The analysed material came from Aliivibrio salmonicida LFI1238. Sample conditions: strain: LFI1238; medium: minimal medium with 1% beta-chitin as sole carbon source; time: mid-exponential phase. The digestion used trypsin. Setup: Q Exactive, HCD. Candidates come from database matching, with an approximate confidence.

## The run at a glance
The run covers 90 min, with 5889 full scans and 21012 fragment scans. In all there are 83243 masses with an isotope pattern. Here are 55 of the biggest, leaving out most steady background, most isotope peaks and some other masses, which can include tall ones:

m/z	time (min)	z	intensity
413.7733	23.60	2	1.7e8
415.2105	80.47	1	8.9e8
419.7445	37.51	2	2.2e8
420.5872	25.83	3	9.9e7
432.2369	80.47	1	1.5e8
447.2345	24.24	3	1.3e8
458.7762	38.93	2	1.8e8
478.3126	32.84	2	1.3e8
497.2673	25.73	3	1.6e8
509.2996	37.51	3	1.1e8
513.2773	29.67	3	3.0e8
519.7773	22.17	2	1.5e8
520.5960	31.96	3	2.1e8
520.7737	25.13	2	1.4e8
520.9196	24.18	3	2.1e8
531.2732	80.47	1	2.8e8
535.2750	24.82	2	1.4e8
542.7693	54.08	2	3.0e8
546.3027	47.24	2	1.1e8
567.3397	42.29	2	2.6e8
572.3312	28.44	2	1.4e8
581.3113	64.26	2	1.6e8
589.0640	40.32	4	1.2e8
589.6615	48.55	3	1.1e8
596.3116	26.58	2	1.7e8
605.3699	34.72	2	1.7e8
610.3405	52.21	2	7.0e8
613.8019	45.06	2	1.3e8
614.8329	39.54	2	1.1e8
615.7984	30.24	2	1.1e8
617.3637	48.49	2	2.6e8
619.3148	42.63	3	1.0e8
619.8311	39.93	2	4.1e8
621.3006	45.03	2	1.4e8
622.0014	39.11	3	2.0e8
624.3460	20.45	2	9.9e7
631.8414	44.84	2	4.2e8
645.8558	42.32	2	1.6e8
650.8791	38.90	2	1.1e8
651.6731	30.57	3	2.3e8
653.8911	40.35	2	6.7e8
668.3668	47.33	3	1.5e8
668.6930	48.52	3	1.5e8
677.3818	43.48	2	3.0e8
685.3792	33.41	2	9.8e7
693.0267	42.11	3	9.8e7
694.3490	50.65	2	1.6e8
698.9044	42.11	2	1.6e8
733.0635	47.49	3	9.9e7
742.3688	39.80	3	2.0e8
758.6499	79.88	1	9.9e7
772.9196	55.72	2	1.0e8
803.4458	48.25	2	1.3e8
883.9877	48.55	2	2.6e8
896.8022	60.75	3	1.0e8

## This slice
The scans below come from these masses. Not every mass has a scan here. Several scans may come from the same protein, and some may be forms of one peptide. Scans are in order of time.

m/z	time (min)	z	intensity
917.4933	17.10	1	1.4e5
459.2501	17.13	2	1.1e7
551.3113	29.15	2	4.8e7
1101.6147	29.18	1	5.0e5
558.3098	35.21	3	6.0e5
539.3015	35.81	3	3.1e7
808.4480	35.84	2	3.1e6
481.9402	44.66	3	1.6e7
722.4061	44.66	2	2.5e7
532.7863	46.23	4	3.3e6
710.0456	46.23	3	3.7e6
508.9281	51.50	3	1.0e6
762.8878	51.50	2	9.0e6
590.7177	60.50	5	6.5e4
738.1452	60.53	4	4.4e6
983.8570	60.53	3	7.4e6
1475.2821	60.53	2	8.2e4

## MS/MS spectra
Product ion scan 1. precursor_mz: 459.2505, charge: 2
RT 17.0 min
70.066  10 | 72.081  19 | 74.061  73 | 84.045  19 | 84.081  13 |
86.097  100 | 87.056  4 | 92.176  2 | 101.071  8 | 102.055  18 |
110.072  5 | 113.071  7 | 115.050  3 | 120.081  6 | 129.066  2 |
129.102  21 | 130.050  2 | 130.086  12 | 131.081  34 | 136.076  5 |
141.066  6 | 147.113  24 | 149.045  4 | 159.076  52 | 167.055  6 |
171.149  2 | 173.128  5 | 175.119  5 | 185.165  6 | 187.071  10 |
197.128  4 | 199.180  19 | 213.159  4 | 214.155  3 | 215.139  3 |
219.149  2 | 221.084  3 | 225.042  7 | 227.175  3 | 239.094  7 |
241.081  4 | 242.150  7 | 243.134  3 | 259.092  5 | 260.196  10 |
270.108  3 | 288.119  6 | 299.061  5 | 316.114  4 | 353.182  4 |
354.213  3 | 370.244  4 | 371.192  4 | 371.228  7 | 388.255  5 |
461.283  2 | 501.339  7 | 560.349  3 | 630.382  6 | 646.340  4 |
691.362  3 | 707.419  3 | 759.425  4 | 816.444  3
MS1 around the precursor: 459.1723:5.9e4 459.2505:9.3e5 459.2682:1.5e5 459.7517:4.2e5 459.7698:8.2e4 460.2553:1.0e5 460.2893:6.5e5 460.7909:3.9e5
Match: TGEEIQIK
Probability: 99%
Protein: DNA-binding protein HU-alpha (hupA, B6ENB2)
Peak assignments: 74.061 a1, 84.045 E-H2O immonium, 84.081 K-NH3 immonium, 86.097 L/I immonium, 101.071 Q immonium, 102.055 E immonium, 129.102 y1-H2O, 130.086 y1-NH3, 131.081 a2, 141.066 b2-H2O, 147.113 y1, 159.076 b2, 187.071 int(GE), 214.155 int(IQ-CO), 215.139 int(EI-CO), 241.081 int(EE-H2O), 242.150 int(IQ), 243.134 int(EI), 259.092 int(EE), 260.196 y2, 270.108 b3-H2O, 288.119 b3, 316.114 int(GEE), 353.182 int(EIQ-H2O), 370.244 y3-H2O, 371.192 int(EIQ), 371.228 y3-NH3, 388.255 y3, 501.339 y4, 630.382 y5, 759.425 y6, 816.444 y7

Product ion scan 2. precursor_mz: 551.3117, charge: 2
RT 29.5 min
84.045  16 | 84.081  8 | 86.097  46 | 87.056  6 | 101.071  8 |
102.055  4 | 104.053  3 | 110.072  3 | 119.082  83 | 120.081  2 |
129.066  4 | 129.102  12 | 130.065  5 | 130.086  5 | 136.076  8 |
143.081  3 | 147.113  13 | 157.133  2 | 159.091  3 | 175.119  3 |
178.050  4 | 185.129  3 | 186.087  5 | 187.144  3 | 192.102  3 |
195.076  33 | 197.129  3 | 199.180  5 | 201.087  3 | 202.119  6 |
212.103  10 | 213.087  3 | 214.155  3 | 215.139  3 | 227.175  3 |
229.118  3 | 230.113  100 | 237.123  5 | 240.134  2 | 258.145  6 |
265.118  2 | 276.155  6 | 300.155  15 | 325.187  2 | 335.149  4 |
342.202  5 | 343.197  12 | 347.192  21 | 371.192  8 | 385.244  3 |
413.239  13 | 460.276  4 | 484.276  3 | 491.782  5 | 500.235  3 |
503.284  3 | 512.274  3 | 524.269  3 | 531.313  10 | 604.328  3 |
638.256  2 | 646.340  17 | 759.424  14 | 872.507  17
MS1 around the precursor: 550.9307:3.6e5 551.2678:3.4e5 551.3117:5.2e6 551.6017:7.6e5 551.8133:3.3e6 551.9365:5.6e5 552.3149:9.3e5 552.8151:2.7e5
Match: TQLIDAIAEK
Probability: 99%
Protein: DNA-binding protein HU-alpha (hupA, B6ENB2)
Peak assignments: 84.045 E-H2O immonium, 84.081 K-NH3 immonium, 86.097 L/I immonium, 101.071 Q immonium, 102.055 E immonium, 129.102 y1-H2O, 130.086 y1-NH3, 147.113 y1, 157.133 int(AI-CO), 185.129 int(AI), 199.180 int(LI-CO), 201.087 int(AE), 202.119 a2, 212.103 b2-H2O, 213.087 b2-NH3, 227.175 int(LI), 229.118 int(ID), 230.113 b2, 258.145 y2-H2O, 276.155 y2, 300.155 int(IDA), 325.187 b3-H2O, 342.202 int(LID), 343.197 b3, 347.192 y3, 371.192 int(DAIA), 413.239 int(LIDA), 460.276 y4, 491.782 y9-H2O²⁺, 531.313 y5, 646.340 y6, 759.424 y7, 872.507 y8

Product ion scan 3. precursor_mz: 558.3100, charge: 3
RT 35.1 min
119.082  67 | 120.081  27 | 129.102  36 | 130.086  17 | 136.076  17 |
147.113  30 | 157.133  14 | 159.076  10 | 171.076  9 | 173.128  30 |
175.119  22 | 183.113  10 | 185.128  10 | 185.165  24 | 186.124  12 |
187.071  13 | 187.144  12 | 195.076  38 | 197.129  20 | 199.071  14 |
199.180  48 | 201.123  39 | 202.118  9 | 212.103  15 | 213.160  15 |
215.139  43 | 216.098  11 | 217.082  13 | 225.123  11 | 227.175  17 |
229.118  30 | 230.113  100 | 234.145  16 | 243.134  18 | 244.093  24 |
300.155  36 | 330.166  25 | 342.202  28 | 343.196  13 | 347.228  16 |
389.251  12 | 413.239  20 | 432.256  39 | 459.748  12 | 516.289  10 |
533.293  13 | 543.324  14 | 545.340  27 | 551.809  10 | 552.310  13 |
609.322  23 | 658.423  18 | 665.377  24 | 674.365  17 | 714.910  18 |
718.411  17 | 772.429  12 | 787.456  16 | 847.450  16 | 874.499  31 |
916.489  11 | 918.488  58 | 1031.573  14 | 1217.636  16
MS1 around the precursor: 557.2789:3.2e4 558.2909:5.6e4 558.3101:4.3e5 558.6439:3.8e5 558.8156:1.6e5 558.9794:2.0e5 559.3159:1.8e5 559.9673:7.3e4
Compared with scan 2, the neutral mass is about 571.30 Da heavier. Shared peaks include that scan's b2, b3 and y1. Moved by the same mass: scan 2's y2 to 847.450 (y7 here), y3 to 918.488 (y8 here), y4 to 1031.573 (y9 here), y6 to 1217.636 (y11 here).
Match: TQLIDAIAEK(cam)ADLSK
Probability: 75%
Protein: DNA-binding protein HU-alpha (hupA, B6ENB2), if the peptide is right
Peak assignments: 129.102 y1-H2O, 130.086 y1-NH3, 147.113 y1, 202.118 a2, 212.103 b2-H2O, 230.113 b2, 234.145 y2, 300.155 int(IDA), 342.202 int(LID), 343.196 b3, 347.228 y3, 413.239 int(LIDA), 459.748 y8²⁺, 516.289 y9²⁺, 533.293 y5, 551.809 y10²⁺, 552.310 prec-H2O³⁺, 609.322 y11²⁺, 718.411 y6, 847.450 y7, 918.488 y8, 1031.573 y9, 1217.636 y11

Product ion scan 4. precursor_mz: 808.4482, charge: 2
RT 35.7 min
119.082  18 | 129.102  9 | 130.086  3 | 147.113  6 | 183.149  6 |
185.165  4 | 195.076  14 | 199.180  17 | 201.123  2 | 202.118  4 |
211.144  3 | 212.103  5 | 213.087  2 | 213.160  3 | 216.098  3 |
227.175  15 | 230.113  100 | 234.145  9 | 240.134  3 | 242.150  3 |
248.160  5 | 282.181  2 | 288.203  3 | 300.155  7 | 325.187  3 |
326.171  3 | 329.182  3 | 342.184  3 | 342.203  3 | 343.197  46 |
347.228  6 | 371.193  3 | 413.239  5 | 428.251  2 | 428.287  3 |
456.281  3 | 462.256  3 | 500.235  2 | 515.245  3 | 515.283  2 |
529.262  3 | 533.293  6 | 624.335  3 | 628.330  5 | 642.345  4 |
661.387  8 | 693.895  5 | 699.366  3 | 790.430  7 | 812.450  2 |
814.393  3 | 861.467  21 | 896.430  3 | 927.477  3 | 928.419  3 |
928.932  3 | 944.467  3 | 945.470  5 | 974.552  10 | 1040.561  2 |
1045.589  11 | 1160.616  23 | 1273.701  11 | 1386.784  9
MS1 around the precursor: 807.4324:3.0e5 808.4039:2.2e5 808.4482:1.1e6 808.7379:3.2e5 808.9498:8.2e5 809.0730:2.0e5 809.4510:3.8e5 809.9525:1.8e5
Relative to scan 2, the neutral mass is about 514.27 Da heavier. Recurring here: scan 2's b2, b3 and y1. Moved by the same mass: that scan's y2 to 790.430 (y7 here), y3 to 861.467 (y8 here), y4 to 974.552 (y9 here), y5 to 1045.589 (y10 here), y6 to 1160.616 (y11 here).
Match: TQLIDAIAEKADLSK
Probability: 99%
Protein: DNA-binding protein HU-alpha (hupA, B6ENB2)
Peak assignments: 129.102 y1-H2O, 130.086 y1-NH3, 147.113 y1, 199.180 int(LI-CO), 201.123 int(LS), 202.118 a2, 212.103 b2-H2O, 213.087 b2-NH3, 227.175 int(LI), 230.113 b2, 234.145 y2, 242.150 int(QL), 300.155 int(IDA), 325.187 b3-H2O, 326.171 b3-NH3, 329.182 int(AEK), 342.203 int(LID), 343.197 b3, 347.228 y3, 371.193 int(DAIA), 413.239 int(LIDA), 428.251 int(KADL), 428.287 a4, 456.281 b4, 462.256 y4, 515.283 y5-H2O, 533.293 y5, 624.335 b6-H2O, 642.345 b6, 661.387 y6, 693.895 y13²⁺, 790.430 y7, 861.467 y8, 974.552 y9, 1045.589 y10, 1160.616 y11, 1273.701 y12, 1386.784 y13

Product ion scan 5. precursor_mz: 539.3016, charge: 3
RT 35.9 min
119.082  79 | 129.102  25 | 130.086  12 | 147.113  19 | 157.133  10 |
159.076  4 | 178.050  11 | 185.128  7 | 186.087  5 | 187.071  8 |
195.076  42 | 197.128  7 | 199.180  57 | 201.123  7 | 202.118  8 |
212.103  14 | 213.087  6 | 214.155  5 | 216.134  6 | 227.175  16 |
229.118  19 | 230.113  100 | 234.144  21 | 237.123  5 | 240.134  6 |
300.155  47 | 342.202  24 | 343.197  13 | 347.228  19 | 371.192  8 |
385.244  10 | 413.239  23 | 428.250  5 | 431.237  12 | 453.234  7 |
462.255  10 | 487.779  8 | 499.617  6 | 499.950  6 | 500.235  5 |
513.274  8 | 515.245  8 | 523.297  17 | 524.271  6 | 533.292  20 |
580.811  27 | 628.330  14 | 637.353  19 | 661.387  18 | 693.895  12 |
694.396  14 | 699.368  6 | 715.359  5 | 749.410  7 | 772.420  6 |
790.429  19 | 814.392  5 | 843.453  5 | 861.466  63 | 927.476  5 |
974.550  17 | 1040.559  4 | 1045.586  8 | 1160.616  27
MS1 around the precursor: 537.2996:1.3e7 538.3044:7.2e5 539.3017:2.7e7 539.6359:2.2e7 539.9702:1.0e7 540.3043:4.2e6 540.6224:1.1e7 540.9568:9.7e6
Same neutral mass as scan 4, in a different charge state and at about the same time. Recurring here: that scan's y5, y6, y7, y8, y9, y10, y11 and y13²⁺.
Match: TQLIDAIAEKADLSK
Probability: 99%
Protein: DNA-binding protein HU-alpha (hupA, B6ENB2)
Peak assignments: 129.102 y1-H2O, 130.086 y1-NH3, 147.113 y1, 157.133 int(AI-CO), 159.076 int(DA-CO), 185.128 int(AI), 187.071 int(DA), 199.180 int(LI-CO), 201.123 int(LS), 202.118 a2, 212.103 b2-H2O, 213.087 b2-NH3, 216.134 y2-H2O, 227.175 int(LI), 229.118 int(ID), 230.113 b2, 234.144 y2, 300.155 int(IDA), 342.202 int(LID), 343.197 b3, 347.228 y3, 371.192 int(DAIA), 413.239 int(LIDA), 428.250 int(KADL), 431.237 y8²⁺, 462.255 y4, 487.779 y9²⁺, 523.297 y10²⁺, 533.292 y5, 580.811 y11²⁺, 637.353 y12²⁺, 661.387 y6, 693.895 y13²⁺, 694.396 y13²⁺+i, 749.410 y14-NH3²⁺, 772.420 y7-H2O, 790.429 y7, 843.453 y8-H2O, 861.466 y8, 974.550 y9, 1045.586 y10, 1160.616 y11

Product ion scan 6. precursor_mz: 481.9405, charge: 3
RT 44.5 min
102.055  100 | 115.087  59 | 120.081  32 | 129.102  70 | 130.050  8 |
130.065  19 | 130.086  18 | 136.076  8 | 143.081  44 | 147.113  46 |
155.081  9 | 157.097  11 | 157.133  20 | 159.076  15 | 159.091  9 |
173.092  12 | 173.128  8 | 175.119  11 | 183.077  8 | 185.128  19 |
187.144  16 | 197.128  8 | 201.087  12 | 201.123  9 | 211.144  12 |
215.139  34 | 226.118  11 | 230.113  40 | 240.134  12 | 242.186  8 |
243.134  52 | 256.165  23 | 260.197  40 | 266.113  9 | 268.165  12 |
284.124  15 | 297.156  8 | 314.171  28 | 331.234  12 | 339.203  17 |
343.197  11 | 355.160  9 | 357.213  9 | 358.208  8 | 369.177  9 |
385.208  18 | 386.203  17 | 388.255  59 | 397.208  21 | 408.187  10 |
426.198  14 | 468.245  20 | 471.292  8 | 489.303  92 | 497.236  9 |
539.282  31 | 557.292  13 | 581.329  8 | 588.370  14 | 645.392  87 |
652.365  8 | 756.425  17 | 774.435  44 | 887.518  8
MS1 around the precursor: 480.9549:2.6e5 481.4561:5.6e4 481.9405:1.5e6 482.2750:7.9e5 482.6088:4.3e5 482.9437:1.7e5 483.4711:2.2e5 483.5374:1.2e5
Match: AALEATLEGVTGALK
Probability: 99%
Protein: DNA-binding protein HU-alpha (hupA, B6ENB2)
Peak assignments: 102.055 E immonium, 115.087 a2, 129.102 y1-H2O, 130.086 y1-NH3, 143.081 b2, 147.113 y1, 155.081 int(AT-H2O), 157.097 int(GV), 157.133 int(AL-CO), 159.076 int(TG), 173.092 int(AT), 173.128 int(VT-CO), 183.077 int(EA-H2O), 185.128 int(AL), 187.144 int(TL-CO), 197.128 int(TL-H2O), 201.087 int(EA), 201.123 int(VT), 215.139 int(TL), 230.113 int(TGA), 242.186 y2-H2O, 243.134 int(LE), 256.165 b3, 260.197 y2, 314.171 int(ALE), 331.234 y3, 343.197 int(TGAL), 357.213 a4, 385.208 b4, 388.255 y4, 471.292 y5-H2O, 489.303 y5, 539.282 b6-H2O, 557.292 b6, 588.370 y6, 645.392 y7, 652.365 b7-H2O, 756.425 y8-H2O, 774.435 y8, 887.518 y9

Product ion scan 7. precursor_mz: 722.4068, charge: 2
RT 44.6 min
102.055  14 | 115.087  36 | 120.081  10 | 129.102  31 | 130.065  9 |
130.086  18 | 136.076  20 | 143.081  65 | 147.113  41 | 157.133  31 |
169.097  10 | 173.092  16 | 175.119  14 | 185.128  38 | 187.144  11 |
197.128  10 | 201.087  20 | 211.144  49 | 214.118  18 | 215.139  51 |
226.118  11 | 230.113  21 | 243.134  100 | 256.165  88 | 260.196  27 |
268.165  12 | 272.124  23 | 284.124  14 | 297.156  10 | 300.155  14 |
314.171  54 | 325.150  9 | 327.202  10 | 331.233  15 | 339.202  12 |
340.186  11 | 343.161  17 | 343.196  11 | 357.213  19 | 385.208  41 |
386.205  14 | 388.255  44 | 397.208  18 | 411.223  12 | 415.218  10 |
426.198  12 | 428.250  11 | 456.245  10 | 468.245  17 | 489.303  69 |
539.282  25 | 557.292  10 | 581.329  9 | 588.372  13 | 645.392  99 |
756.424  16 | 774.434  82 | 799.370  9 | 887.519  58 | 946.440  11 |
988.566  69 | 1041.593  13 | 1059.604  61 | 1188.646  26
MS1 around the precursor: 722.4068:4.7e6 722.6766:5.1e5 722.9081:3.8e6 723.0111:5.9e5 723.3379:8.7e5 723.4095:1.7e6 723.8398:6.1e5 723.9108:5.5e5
The same neutral mass as scan 6, at another charge and at about the same time. The peaks in common include that scan's y2, y3, y4, y5, y6, y7, y8 and y9.
Match: AALEATLEGVTGALK
Probability: 99%
Protein: DNA-binding protein HU-alpha (hupA, B6ENB2)
Peak assignments: 102.055 E immonium, 115.087 a2, 129.102 y1-H2O, 130.086 y1-NH3, 143.081 b2, 147.113 y1, 157.133 int(AL-CO), 173.092 int(AT), 185.128 int(AL), 187.144 int(TL-CO), 197.128 int(TL-H2O), 201.087 int(EA), 215.139 int(TL), 230.113 int(TGA), 243.134 int(LE), 256.165 b3, 260.196 y2, 300.155 int(LEG), 314.171 int(ALE), 331.233 y3, 343.196 int(TGAL), 357.213 a4, 385.208 b4, 388.255 y4, 415.218 int(LEAT), 428.250 a5, 456.245 b5, 489.303 y5, 539.282 b6-H2O, 557.292 b6, 588.372 y6, 645.392 y7, 756.424 y8-H2O, 774.434 y8, 887.519 y9, 988.566 y10, 1041.593 y11-H2O, 1059.604 y11, 1188.646 y12

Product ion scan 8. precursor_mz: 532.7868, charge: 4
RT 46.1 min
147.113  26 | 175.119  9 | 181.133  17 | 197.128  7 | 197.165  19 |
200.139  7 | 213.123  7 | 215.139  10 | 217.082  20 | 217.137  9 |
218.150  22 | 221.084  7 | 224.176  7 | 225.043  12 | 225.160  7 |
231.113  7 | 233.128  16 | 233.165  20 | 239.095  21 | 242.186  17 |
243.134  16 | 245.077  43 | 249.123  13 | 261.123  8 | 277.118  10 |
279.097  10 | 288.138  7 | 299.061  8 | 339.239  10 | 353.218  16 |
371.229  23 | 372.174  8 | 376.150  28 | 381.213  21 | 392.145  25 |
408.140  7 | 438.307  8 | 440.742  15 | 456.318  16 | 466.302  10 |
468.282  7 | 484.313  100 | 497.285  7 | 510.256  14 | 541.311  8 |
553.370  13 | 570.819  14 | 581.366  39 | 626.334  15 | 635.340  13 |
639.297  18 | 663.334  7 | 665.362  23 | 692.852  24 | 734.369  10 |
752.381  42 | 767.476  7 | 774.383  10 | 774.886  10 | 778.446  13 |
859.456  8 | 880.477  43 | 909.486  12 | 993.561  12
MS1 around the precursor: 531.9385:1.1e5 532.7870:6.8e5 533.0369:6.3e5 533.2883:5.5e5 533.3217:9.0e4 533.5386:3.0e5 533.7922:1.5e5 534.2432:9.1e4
Match: KLELPYDEFIKLEEYAK
Probability: 99%
Protein: Sialic acid synthase NeuB (neuB, B6EHB9)
Peak assignments: 147.113 y1, 200.139 y2-H2O, 215.139 int(LE-CO), 217.082 int(DE-CO), 218.150 y2, 224.176 b2-H2O, 225.160 b2-NH3, 233.128 int(PY-CO), 242.186 b2, 243.134 int(LE), 245.077 int(DE), 249.123 int(EF-CO), 261.123 int(PY), 277.118 int(EF), 279.097 int(YD), 353.218 b3-H2O, 371.229 b3, 372.174 int(LEE), 376.150 int(PYD), 381.213 y3, 392.145 int(DEF), 408.140 int(YDE), 440.742 y7²⁺, 456.318 a4, 466.302 b4-H2O, 484.313 b4, 497.285 y8²⁺, 510.256 y4, 553.370 a5, 570.819 y9²⁺, 581.366 b5, 626.334 y10-H2O²⁺, 635.340 y10²⁺, 639.297 y5, 692.852 y11²⁺, 734.369 y6-H2O, 752.381 y6, 774.383 y12²⁺, 774.886 y12²⁺+i, 859.456 b7, 880.477 y7, 993.561 y8
Probably co-isolated: GVMLTELFR/2 at m/z 533.29, with 175.119 y1, 288.138 b3, 665.362 y5, 778.446 y6, 909.486 y7

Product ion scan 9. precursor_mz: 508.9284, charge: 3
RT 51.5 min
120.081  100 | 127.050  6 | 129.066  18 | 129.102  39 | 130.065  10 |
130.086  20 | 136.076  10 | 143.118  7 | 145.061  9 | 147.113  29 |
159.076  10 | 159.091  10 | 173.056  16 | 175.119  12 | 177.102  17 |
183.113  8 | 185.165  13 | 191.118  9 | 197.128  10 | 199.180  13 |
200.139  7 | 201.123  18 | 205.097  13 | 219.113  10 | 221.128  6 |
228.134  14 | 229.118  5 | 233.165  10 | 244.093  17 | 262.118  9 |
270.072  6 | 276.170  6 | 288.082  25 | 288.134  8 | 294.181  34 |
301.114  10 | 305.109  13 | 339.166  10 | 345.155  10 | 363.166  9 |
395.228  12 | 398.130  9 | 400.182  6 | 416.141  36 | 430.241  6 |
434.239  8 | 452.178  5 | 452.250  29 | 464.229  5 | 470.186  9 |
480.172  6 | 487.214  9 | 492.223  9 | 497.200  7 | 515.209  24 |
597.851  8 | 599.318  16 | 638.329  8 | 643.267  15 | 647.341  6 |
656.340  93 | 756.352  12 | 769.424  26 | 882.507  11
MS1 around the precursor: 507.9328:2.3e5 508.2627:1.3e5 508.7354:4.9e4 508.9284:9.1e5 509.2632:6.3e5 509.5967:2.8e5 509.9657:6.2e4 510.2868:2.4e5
Match: DGDQVQLIGFGTFK
Probability: 99%
Protein: DNA-binding protein HU-alpha (hupA, B6ENB2)
Peak assignments: 120.081 F immonium, 129.102 y1-H2O, 130.086 y1-NH3, 145.061 a2, 147.113 y1, 159.076 int(GT), 173.056 b2, 177.102 int(GF-CO), 200.139 int(QV-CO), 205.097 int(GF), 228.134 int(QV), 244.093 int(DQ), 262.118 int(GFG), 270.072 b3-H2O, 276.170 y2-H2O, 288.082 b3, 294.181 y2, 301.114 int(GDQ), 363.166 int(GFGT), 395.228 y3, 398.130 b4-H2O, 400.182 int(GDQV), 416.141 b4, 434.239 y4-H2O, 452.250 y4, 487.214 a5, 497.200 b5-H2O, 515.209 b5, 599.318 y5, 638.329 y6-H2O, 643.267 b6, 656.340 y6, 756.352 b7, 769.424 y7, 882.507 y8

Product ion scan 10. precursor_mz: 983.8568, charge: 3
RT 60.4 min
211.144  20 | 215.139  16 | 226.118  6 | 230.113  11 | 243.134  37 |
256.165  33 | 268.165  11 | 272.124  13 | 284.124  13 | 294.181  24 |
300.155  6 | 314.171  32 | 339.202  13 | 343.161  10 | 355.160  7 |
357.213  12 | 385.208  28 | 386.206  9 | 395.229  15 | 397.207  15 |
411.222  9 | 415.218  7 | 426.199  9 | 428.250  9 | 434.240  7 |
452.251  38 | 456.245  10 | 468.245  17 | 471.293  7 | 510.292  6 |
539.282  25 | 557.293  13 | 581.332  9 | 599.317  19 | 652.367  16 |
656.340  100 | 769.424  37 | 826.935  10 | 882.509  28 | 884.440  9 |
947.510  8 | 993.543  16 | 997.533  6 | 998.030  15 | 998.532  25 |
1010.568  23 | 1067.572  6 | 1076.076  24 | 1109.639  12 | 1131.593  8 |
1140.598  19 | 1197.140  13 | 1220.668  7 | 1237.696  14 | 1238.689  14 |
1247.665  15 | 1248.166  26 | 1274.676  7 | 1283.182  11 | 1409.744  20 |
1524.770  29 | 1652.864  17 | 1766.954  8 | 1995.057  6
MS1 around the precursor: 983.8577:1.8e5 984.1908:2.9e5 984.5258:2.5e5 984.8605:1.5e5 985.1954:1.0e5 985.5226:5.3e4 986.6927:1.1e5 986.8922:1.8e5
Relative to scan 9, this peptide measures about 1424.79 Da heavier. Shared peaks include scan 9's y2, y3, y4, y5, y6, y7 and y8.
Match: AALEATLEGVTGALKDGDQVQLIGFGTFK
Probability: 99%
Protein: DNA-binding protein HU-alpha (hupA, B6ENB2)
Peak assignments: 215.139 int(TL), 230.113 int(TGA), 243.134 int(LE), 256.165 b3, 294.181 y2, 300.155 int(LEG), 314.171 int(ALE), 343.161 int(DQV), 357.213 a4, 385.208 b4, 395.229 y3, 415.218 int(LEAT), 428.250 a5, 434.240 y4-H2O, 452.251 y4, 456.245 b5, 539.282 b6-H2O, 557.293 b6, 599.317 y5, 652.367 b7-H2O, 656.340 y6, 769.424 y7, 826.935 y15²⁺, 882.509 y8, 947.510 y18²⁺, 993.543 y9-NH3, 998.030 y19²⁺, 998.532 y19²⁺+i, 1010.568 y9, 1067.572 y21-NH3²⁺, 1076.076 y21²⁺, 1109.639 y10, 1131.593 y22-H2O²⁺, 1140.598 y22²⁺, 1197.140 y23²⁺, 1220.668 y11-NH3, 1237.696 y11, 1238.689 y11+i, 1247.665 y24²⁺, 1248.166 y24²⁺+i, 1274.676 y25-NH3²⁺, 1283.182 y25²⁺, 1409.744 y13, 1524.770 y14, 1652.864 y15, 1995.057 y19

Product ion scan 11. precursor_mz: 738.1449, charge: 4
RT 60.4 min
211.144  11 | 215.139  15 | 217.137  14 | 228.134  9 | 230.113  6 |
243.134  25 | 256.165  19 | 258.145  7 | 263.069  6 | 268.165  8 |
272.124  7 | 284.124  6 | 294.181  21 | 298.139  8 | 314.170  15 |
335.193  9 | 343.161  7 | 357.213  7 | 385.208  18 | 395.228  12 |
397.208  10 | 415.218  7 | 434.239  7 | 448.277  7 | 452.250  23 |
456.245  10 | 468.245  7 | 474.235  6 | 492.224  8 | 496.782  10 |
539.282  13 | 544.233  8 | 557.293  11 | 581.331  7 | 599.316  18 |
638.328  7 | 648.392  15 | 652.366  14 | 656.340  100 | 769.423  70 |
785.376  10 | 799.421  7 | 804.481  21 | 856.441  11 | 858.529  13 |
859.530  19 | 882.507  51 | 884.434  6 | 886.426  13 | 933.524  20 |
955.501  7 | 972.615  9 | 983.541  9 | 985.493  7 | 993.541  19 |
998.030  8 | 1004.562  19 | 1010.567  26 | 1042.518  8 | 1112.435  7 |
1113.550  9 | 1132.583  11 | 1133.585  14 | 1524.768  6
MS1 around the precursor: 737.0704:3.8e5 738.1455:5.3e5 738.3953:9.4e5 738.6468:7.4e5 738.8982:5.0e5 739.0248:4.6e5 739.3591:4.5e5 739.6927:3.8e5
Same neutral mass as scan 10, in a different charge state and at about the same time. The peaks in common include that scan's y4, y5, y6, y7, y8, y9, y14 and y19²⁺.
Match: AALEATLEGVTGALKDGDQVQLIGFGTFK
Probability: 99%
Protein: DNA-binding protein HU-alpha (hupA, B6ENB2)
Peak assignments: 215.139 int(TL), 228.134 int(QV), 230.113 int(TGA), 243.134 int(LE), 256.165 b3, 258.145 int(GVT), 294.181 y2, 314.170 int(ALE), 343.161 int(DQV), 357.213 a4, 385.208 b4, 395.228 y3, 415.218 int(LEAT), 434.239 y4-H2O, 452.250 y4, 456.245 b5, 496.782 y9-H2O²⁺, 539.282 b6-H2O, 557.293 b6, 599.316 y5, 638.328 y6-H2O, 652.366 b7-H2O, 656.340 y6, 769.423 y7, 799.421 b8, 856.441 b9, 882.507 y8, 955.501 b10, 993.541 y9-NH3, 998.030 y19²⁺, 1010.567 y9, 1524.768 y14
Probably co-isolated: TSEWQAFDM(ox)VAEGVSLLSTK/3 at m/z 739.03, with 335.193 y3, 448.277 y4, 648.392 y6, 804.481 y8, 933.524 y9, 1004.562 y10, 1112.435 b9

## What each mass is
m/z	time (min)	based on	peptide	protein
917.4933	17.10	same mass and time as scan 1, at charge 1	TGEEIQIK	hupA
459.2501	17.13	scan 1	TGEEIQIK	hupA
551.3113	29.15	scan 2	TQLIDAIAEK	hupA
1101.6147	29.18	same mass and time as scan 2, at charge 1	TQLIDAIAEK	hupA
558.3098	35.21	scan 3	TQLIDAIAEK(cam)ADLSK (uncertain)	hupA, if the peptide is right
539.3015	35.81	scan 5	TQLIDAIAEKADLSK	hupA
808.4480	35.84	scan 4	TQLIDAIAEKADLSK	hupA
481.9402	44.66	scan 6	AALEATLEGVTGALK	hupA
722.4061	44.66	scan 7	AALEATLEGVTGALK	hupA
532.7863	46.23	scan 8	KLELPYDEFIKLEEYAK	neuB
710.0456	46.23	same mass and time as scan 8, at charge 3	KLELPYDEFIKLEEYAK	neuB
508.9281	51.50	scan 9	DGDQVQLIGFGTFK	hupA
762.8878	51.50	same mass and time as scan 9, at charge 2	DGDQVQLIGFGTFK	hupA
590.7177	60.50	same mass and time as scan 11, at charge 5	AALEATLEGVTGALKDGDQVQLIGFGTFK	hupA
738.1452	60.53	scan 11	AALEATLEGVTGALKDGDQVQLIGFGTFK	hupA
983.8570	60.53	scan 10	AALEATLEGVTGALKDGDQVQLIGFGTFK	hupA
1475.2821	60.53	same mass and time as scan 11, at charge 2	AALEATLEGVTGALKDGDQVQLIGFGTFK	hupA

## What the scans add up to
- Scans 1, 2, 4, 5, 6, 7, 9, 10 and 11: 6 peptides of DNA-binding protein HU-alpha (hupA, B6ENB2). These scans cover residues 4-18, 23-51 and 65-72 of its 90 residues. Scan 3 may belong here too.